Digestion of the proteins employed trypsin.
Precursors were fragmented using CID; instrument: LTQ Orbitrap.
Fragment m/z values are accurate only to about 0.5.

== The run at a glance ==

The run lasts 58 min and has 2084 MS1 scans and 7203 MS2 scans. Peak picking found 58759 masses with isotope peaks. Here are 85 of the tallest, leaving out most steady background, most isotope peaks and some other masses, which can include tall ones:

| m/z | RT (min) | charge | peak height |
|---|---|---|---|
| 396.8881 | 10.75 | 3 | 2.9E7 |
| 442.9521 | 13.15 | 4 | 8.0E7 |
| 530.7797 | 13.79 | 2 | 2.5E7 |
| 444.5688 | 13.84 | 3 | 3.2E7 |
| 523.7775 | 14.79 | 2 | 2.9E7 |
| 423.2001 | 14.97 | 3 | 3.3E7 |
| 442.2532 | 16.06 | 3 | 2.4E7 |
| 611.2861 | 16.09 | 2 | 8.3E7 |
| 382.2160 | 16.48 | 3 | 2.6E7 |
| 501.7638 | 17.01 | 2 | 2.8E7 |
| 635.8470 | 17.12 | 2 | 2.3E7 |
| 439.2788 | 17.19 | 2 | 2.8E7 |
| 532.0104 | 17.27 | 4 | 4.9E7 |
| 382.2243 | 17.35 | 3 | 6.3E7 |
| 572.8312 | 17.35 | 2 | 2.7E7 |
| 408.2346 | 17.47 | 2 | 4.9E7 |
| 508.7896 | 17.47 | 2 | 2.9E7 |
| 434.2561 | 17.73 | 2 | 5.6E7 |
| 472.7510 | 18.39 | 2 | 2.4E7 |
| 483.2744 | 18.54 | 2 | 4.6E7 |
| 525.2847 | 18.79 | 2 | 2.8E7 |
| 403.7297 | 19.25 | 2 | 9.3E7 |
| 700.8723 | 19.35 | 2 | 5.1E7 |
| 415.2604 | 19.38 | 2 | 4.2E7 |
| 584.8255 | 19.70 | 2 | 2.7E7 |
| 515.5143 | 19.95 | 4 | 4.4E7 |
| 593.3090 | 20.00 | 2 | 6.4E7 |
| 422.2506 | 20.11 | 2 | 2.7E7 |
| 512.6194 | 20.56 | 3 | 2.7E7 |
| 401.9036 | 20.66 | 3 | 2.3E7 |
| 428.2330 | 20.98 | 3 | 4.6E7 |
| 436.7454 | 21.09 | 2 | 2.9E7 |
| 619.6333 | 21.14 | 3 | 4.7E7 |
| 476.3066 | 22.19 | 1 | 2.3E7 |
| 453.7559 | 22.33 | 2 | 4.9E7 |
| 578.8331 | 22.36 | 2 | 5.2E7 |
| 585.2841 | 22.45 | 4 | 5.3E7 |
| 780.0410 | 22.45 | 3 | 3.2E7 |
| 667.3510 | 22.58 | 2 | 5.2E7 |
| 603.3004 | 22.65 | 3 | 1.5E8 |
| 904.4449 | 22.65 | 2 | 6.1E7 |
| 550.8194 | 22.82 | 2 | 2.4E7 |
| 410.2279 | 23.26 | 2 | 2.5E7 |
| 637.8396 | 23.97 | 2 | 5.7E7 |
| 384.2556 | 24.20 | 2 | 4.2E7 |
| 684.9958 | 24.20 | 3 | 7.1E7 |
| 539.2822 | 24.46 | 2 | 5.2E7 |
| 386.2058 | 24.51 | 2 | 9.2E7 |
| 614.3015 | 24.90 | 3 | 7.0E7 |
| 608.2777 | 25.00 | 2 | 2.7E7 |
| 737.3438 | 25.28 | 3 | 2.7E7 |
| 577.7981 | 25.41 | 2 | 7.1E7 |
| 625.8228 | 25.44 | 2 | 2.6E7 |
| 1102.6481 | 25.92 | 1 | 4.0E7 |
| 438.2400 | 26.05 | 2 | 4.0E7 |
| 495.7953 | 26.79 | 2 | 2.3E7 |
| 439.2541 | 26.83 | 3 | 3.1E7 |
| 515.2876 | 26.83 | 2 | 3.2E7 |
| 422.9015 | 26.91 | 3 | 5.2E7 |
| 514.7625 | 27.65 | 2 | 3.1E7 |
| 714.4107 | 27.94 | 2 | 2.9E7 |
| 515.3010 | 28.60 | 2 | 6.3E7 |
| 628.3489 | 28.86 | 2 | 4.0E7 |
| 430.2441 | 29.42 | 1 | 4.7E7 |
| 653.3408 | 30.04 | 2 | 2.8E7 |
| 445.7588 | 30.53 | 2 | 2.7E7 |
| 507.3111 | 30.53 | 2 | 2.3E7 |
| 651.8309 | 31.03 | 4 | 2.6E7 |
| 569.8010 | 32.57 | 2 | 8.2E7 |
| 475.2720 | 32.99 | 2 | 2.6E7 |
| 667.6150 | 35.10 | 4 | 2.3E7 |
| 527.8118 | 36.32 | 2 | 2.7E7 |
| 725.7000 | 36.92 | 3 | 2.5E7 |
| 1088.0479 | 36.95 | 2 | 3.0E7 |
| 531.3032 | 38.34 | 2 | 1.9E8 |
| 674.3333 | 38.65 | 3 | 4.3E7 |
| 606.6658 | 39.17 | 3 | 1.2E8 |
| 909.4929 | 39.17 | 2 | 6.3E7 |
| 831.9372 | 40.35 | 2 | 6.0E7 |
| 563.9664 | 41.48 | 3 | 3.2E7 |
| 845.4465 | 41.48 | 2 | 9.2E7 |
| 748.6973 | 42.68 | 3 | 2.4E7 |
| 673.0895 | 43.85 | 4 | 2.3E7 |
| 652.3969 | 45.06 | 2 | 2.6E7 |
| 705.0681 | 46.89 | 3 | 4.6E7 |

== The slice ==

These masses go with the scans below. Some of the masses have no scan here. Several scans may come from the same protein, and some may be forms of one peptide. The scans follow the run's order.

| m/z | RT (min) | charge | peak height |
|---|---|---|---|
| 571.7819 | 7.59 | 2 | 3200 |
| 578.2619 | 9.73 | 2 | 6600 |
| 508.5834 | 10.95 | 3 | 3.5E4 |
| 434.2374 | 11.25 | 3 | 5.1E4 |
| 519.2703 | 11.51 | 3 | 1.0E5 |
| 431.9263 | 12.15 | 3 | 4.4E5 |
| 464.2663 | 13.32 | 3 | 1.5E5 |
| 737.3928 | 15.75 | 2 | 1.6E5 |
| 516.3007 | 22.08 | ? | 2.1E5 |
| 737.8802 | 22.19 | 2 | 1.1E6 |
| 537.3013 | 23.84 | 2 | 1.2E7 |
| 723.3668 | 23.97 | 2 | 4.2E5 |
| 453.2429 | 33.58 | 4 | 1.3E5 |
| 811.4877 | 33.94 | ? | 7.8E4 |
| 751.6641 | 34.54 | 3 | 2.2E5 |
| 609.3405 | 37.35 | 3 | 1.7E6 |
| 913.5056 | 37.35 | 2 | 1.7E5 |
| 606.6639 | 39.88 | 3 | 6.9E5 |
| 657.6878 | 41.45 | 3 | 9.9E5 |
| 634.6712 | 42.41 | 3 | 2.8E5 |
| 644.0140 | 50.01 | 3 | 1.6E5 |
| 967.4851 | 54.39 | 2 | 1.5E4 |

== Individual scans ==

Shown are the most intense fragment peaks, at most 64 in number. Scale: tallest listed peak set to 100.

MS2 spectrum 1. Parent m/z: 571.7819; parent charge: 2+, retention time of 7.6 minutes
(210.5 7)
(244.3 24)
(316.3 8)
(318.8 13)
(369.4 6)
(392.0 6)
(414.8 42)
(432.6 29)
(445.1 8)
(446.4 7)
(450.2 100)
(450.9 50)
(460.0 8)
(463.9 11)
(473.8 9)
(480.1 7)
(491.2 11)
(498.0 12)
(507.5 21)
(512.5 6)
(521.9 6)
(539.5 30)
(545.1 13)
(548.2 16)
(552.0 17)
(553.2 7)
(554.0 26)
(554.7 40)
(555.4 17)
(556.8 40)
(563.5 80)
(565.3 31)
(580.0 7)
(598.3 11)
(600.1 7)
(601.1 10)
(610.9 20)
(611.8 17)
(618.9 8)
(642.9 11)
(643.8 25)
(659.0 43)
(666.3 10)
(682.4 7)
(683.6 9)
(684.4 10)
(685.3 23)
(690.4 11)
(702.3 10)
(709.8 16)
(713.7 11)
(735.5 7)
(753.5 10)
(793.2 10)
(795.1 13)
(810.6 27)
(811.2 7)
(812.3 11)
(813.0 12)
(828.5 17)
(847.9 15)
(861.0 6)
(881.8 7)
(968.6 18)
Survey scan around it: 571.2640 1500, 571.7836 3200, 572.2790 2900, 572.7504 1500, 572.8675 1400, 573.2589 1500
Candidate sequences: not identified

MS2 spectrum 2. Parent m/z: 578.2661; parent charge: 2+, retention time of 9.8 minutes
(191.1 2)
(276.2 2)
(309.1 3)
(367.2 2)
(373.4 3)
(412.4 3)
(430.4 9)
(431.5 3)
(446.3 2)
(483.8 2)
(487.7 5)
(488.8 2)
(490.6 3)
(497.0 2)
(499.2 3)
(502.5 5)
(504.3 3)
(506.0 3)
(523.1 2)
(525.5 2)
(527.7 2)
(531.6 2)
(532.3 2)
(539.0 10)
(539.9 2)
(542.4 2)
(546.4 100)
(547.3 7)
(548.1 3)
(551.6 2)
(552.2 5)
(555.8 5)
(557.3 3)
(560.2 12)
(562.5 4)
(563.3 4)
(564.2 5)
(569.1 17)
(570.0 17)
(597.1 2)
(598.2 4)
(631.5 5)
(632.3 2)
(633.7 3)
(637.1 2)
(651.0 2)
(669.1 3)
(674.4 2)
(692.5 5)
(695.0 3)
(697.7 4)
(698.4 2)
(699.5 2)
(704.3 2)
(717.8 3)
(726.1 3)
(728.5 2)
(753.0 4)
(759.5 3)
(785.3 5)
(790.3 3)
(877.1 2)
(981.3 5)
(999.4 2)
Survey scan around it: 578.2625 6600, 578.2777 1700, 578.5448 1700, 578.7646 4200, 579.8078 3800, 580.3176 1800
Candidate sequences:
1. YDDGM[Oxidation]QVRR	doubtful
Ion assignments: 430.4 y(3); 431.5 y(3) isotope; 569.1 precursor-H2O++; 598.2 b(5); 981.3 b(8)

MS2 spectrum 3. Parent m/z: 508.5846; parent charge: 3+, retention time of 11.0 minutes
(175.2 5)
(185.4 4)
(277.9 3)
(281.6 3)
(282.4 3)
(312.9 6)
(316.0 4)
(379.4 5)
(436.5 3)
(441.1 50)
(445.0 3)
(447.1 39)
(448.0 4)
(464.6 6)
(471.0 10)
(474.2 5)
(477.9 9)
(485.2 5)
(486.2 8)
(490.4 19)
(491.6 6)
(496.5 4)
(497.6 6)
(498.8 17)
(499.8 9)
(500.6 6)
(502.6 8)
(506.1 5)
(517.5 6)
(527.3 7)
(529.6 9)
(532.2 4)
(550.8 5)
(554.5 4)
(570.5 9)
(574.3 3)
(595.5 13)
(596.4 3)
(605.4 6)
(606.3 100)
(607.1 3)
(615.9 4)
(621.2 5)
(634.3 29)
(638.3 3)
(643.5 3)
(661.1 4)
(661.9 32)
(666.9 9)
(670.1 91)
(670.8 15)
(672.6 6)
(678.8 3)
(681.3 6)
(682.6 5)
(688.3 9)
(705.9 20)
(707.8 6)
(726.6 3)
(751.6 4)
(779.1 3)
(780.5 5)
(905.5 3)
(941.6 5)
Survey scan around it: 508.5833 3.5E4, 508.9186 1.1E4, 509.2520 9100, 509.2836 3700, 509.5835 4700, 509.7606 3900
Candidate sequences:
1. IAETAGNGGFDKGMR	tentative
Ion assignments: 175.2 y(1); 471.0 y(14)+++; 486.2 b(5); 606.3 y(5); 607.1 y(5) isotope; 670.1 y(13)++; 705.9 y(14)++

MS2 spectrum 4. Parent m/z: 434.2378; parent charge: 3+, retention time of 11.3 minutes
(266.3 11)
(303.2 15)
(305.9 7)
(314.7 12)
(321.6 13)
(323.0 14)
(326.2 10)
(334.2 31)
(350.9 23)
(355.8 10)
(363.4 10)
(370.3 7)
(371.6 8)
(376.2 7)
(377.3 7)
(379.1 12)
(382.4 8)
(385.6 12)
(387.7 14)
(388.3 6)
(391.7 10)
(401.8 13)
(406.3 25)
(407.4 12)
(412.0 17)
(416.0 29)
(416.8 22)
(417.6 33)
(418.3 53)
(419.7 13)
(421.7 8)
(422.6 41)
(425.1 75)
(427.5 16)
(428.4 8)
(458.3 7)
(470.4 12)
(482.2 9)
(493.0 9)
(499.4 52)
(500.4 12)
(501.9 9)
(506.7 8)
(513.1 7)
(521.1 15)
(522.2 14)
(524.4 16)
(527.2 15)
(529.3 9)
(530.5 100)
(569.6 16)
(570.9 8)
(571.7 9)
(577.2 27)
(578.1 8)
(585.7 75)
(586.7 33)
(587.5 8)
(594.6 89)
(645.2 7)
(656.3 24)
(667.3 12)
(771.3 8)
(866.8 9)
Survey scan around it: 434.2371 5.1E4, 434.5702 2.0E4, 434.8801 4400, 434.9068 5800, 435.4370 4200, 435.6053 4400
Candidate sequences: unassigned

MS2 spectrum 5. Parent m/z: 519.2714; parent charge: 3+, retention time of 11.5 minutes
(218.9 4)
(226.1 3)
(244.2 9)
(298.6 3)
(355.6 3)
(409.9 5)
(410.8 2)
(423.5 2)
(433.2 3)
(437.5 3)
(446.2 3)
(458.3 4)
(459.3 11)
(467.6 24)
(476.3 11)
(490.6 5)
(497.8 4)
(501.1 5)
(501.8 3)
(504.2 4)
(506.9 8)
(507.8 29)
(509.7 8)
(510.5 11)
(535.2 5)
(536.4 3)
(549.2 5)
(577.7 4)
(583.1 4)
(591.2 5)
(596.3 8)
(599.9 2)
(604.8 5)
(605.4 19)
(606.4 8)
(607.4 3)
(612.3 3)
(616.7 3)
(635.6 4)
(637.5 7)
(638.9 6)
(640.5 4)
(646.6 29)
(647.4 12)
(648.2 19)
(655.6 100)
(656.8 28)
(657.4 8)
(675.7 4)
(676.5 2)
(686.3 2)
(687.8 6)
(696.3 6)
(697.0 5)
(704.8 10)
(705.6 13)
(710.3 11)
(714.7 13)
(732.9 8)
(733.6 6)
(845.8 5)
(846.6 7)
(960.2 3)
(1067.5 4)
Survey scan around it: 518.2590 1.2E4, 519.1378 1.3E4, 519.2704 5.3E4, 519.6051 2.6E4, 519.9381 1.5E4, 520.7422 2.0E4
Candidate sequences:
1. FVEAM[Oxidation]AERMKSIK	leaning
Ion assignments: 605.4 b(10)++; 655.6 y(11)++; 704.8 y(12)++; 705.6 b(12)++

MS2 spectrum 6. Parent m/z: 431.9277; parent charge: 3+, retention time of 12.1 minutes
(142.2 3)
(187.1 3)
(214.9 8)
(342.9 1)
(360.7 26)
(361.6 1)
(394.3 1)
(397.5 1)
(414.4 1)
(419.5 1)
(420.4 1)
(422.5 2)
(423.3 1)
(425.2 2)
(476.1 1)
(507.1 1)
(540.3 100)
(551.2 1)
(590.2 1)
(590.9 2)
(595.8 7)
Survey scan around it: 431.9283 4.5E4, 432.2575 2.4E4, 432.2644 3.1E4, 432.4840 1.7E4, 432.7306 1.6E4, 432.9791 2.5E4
Candidate sequences:
1. LTGVQHIELKR	tentative
Ion assignments: 187.1 a(2); 214.9 b(2); 360.7 y(9)+++; 540.3 y(9)++; 590.9 y(10)++

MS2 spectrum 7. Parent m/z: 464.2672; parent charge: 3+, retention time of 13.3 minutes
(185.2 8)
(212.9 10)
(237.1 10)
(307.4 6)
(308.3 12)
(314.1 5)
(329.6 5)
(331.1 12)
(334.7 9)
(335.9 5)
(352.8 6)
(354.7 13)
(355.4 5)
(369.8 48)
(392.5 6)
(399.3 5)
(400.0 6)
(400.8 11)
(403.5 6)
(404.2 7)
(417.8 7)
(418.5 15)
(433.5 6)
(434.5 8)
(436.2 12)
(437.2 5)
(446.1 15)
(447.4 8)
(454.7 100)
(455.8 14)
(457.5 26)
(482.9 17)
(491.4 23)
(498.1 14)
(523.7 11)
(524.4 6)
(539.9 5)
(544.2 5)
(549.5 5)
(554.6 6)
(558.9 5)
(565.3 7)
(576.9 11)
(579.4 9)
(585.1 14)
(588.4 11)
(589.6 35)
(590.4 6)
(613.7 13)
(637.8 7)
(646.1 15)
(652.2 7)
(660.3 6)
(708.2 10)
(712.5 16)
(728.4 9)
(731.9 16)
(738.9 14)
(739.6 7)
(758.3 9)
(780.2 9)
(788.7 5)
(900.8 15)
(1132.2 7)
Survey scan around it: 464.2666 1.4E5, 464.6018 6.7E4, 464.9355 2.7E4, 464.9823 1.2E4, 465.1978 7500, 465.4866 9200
Candidate sequences: no reliable match

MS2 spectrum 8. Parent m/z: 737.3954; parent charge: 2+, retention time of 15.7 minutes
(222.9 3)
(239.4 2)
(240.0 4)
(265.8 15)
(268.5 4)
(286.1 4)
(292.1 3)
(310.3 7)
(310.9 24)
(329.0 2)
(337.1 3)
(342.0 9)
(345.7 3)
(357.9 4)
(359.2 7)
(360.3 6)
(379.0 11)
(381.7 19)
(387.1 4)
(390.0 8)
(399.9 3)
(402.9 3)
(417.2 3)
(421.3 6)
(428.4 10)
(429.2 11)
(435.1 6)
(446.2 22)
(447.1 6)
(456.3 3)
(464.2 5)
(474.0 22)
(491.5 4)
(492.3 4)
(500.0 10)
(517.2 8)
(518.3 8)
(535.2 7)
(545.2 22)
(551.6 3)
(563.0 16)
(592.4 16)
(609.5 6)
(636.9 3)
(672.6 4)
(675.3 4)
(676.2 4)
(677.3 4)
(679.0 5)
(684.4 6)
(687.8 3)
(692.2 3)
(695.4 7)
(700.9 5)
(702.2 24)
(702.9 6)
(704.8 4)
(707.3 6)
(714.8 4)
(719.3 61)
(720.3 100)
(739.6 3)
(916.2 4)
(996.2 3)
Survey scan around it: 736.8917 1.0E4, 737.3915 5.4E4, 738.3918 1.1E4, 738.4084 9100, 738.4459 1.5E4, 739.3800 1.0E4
Candidate sequences:
1. TGISDVPPGLAGHPR	leaning
Ion assignments: 359.2 b(4); 446.2 a(5); 456.3 b(5)-H2O; 474.0 b(5); 545.2 a(6); 707.3 y(7)

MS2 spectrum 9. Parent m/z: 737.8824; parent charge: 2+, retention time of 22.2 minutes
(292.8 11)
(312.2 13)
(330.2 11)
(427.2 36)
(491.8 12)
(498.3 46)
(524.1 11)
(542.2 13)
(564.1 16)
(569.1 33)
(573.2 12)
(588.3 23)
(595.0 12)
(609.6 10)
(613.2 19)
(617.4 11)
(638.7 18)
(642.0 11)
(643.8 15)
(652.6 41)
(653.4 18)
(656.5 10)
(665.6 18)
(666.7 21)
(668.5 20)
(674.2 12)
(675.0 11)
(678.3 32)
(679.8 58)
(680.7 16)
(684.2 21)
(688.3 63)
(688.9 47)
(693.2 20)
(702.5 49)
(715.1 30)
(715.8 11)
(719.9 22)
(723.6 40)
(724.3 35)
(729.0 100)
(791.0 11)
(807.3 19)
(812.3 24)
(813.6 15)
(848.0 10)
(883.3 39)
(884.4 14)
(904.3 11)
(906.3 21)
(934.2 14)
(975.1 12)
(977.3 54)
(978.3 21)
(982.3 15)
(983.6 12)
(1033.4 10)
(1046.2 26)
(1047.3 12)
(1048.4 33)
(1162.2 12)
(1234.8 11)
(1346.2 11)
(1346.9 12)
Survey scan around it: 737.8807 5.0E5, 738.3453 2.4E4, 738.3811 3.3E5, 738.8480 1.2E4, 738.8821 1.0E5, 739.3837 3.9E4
Candidate sequences:
1. DLGPDGEKVAKAM[Oxidation]K	fairly confident
Ion assignments: 498.3 b(5); 564.1 y(5); 684.2 b(7); 729.0 precursor-H2O++; 812.3 b(8); 977.3 y(9); 978.3 y(9) isotope; 982.3 b(10)

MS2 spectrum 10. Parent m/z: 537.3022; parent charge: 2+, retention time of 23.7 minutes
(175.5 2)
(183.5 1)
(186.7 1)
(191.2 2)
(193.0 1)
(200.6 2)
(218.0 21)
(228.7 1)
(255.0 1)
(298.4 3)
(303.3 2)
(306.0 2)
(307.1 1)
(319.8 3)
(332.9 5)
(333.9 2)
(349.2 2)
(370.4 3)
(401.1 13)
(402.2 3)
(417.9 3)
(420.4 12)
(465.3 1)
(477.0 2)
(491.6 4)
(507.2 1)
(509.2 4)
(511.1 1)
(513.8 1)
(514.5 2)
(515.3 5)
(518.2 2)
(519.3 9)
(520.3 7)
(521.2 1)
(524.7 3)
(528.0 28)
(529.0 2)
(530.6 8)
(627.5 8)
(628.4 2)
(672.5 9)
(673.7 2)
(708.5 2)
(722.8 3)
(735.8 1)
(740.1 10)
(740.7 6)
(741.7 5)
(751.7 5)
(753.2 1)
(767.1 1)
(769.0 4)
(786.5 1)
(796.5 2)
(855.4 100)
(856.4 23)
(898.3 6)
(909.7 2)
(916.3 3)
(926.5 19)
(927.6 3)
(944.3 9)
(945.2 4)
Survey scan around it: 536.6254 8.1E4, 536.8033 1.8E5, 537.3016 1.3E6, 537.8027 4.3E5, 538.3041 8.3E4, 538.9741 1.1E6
Candidate sequences:
1. GAAGGSINLVSK	tentative
2. REDLLLDAK at M+1	doubtful
The evidence is split between these peptides.
Ion assignments (first sequence): 332.9 y(3); 401.1 b(6); 402.2 b(6) isotope; 528.0 precursor-H2O++

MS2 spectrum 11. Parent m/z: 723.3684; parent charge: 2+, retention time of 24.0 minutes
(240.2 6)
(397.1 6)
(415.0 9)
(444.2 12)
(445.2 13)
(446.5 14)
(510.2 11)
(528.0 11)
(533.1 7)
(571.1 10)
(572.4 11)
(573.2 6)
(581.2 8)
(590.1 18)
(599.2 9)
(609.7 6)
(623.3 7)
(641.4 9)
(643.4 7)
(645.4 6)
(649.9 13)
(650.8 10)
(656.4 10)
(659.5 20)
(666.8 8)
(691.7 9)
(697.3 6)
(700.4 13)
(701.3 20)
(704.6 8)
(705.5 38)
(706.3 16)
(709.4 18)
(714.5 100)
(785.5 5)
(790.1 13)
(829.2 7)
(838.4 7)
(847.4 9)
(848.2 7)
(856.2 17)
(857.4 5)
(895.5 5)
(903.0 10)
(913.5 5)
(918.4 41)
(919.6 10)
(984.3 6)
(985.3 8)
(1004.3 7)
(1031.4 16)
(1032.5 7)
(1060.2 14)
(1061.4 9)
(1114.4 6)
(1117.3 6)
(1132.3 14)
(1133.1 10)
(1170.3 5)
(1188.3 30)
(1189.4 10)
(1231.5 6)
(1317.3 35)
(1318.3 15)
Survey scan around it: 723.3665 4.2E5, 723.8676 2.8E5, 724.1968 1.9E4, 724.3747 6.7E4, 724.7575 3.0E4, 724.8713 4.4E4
Candidate sequences:
1. VVDKDNNVTQGEK	leaning
Ion assignments: 444.2 y(4)-NH3; 445.2 y(8)++; 714.5 precursor-H2O++; 785.5 b(7); 985.3 b(9); 1004.3 y(9); 1114.4 y(10)-H2O

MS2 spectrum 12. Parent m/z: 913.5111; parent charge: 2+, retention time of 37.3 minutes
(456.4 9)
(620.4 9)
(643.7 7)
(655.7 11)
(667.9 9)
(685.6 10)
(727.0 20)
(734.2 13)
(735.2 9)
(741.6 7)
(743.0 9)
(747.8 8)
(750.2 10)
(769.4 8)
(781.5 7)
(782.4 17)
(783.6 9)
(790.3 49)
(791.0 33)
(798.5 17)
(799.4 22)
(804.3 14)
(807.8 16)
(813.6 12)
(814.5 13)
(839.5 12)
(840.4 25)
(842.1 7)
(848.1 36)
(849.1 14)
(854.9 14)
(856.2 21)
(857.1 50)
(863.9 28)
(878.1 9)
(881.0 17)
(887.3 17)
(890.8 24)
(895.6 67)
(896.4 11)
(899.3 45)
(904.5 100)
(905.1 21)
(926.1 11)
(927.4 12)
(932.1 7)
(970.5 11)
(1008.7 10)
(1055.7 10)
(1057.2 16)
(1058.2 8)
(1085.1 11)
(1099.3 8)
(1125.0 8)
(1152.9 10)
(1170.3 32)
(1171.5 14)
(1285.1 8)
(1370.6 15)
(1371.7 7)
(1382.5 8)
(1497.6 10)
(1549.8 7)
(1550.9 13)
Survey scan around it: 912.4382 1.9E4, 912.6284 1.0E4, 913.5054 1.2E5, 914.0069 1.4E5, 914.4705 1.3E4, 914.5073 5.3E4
Candidate sequences:
1. AVDIGC[Carbamidomethyl]GAGVGAILIGRAR	fairly confident
Ion assignments: 456.4 b(5); 685.6 y(6); 781.5 y(7)-NH3; 791.0 b(17)++; 798.5 y(7); 878.1 y(18)++; 904.5 precursor-H2O++; 1008.7 y(10)-NH3; 1370.6 y(14); 1371.7 y(14) isotope

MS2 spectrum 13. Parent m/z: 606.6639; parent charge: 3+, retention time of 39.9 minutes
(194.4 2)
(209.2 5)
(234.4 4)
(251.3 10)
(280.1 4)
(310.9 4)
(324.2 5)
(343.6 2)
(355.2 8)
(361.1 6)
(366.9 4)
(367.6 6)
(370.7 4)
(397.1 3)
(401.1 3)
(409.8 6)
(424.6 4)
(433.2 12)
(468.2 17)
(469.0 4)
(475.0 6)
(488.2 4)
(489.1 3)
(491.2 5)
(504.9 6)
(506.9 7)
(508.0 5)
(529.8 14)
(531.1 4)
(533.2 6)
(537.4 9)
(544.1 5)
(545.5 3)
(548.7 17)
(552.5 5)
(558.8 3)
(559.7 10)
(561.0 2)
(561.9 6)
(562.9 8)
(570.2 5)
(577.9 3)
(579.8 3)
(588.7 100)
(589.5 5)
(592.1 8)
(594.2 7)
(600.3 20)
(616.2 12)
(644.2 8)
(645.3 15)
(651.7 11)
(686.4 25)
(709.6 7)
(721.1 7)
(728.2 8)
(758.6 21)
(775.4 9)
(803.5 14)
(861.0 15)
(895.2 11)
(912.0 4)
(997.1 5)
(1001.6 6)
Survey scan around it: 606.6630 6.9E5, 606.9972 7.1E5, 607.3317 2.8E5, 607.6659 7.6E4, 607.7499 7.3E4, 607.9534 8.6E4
Candidate sequences: unidentified

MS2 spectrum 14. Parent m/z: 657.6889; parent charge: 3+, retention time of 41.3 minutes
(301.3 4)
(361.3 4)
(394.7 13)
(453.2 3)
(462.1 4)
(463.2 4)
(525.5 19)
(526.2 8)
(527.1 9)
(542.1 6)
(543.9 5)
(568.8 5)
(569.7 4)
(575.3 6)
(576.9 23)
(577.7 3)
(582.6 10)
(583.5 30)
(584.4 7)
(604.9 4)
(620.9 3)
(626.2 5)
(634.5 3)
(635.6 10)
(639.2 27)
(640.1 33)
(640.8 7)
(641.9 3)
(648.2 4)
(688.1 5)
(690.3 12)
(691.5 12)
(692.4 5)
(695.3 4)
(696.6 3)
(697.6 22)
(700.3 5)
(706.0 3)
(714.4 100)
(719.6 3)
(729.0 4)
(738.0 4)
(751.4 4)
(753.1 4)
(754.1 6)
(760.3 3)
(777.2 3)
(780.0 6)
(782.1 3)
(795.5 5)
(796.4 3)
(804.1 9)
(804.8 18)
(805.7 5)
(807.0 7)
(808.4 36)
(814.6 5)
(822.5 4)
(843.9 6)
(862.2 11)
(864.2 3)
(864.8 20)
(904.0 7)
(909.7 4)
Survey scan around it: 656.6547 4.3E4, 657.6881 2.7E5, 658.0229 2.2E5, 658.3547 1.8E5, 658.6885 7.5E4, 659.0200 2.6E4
Candidate sequences: unidentified

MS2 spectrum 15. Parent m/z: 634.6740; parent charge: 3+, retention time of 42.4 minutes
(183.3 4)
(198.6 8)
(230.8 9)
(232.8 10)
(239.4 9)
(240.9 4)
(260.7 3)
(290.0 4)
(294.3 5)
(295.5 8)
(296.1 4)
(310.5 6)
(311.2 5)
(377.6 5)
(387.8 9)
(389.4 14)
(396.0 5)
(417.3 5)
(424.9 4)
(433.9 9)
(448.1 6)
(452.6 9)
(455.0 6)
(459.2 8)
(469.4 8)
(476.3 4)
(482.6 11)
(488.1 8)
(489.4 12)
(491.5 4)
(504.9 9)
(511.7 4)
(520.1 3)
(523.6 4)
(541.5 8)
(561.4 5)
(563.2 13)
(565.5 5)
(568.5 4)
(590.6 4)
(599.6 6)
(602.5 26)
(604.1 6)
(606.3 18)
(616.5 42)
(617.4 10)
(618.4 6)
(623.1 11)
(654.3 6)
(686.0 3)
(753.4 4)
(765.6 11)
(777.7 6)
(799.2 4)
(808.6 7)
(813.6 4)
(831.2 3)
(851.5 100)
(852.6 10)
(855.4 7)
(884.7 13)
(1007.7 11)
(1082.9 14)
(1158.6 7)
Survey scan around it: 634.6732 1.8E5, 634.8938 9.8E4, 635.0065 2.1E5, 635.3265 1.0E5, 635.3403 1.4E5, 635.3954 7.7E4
Candidate sequences: no reliable match

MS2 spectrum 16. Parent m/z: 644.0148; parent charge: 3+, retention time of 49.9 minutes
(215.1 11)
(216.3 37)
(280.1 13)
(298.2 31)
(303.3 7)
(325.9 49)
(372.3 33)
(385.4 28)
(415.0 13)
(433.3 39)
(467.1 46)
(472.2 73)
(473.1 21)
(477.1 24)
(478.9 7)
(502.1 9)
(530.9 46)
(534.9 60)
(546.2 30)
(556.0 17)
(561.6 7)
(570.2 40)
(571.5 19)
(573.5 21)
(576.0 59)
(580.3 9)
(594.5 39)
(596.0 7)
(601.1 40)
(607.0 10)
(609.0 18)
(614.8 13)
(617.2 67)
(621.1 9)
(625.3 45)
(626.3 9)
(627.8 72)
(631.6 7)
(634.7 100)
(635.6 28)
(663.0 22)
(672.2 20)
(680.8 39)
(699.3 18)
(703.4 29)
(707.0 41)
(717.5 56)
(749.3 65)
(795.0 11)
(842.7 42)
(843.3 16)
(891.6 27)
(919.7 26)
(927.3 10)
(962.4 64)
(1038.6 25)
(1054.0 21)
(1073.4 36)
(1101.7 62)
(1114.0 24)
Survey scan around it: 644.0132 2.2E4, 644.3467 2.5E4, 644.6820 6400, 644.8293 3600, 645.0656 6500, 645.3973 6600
Candidate sequences:
1. RSTGRNAPSVINAAFNVR	doubtful
Ion assignments: 216.3 a(2); 372.3 b(7)++; 546.2 y(10)++; 561.6 b(11)-H2O++; 570.2 b(11)++; 594.5 y(11)++; 627.8 b(12)++; 663.0 b(13)++; 672.2 b(6); 927.3 b(9)

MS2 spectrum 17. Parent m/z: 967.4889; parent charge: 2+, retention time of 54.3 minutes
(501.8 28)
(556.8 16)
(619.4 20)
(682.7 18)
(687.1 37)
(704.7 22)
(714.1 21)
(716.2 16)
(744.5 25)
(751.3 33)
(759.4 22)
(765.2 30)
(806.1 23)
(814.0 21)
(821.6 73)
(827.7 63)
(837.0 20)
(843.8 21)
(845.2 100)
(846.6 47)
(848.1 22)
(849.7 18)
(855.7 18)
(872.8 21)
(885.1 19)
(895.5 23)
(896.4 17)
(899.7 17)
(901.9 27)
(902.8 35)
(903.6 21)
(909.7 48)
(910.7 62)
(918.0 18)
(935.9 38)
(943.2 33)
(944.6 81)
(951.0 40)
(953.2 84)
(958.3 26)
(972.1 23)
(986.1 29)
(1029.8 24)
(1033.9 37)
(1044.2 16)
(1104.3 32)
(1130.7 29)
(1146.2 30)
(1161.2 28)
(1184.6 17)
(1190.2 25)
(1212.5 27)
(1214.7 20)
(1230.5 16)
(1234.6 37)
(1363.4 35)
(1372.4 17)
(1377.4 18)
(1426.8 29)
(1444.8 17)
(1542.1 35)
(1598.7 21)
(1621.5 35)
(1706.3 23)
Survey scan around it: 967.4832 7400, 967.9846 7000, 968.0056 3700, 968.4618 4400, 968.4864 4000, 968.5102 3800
Candidate sequences: unidentified

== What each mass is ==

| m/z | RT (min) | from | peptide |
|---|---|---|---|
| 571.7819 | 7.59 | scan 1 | unknown |
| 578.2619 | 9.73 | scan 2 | YDDGM[Oxidation]QVRR (only a guess) |
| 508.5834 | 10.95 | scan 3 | IAETAGNGGFDKGMR (only a guess) |
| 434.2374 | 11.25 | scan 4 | unknown |
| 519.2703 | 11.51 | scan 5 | FVEAM[Oxidation]AERMKSIK (uncertain) |
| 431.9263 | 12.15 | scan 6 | LTGVQHIELKR (uncertain) |
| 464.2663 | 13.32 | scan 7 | unknown |
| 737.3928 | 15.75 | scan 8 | TGISDVPPGLAGHPR (uncertain) |
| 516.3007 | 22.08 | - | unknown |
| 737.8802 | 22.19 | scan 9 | DLGPDGEKVAKAM[Oxidation]K |
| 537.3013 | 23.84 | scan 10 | GAAGGSINLVSK (only a guess) |
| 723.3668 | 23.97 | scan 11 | VVDKDNNVTQGEK (uncertain) |
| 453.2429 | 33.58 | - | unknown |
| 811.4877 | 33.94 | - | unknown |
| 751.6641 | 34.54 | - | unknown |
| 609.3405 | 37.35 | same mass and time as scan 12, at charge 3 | AVDIGC[Carbamidomethyl]GAGVGAILIGRAR |
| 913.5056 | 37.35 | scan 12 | AVDIGC[Carbamidomethyl]GAGVGAILIGRAR |
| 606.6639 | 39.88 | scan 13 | unknown |
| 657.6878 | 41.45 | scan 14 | unknown |
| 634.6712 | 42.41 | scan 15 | unknown |
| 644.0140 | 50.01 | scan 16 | RSTGRNAPSVINAAFNVR (only a guess) |
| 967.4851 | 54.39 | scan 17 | unknown |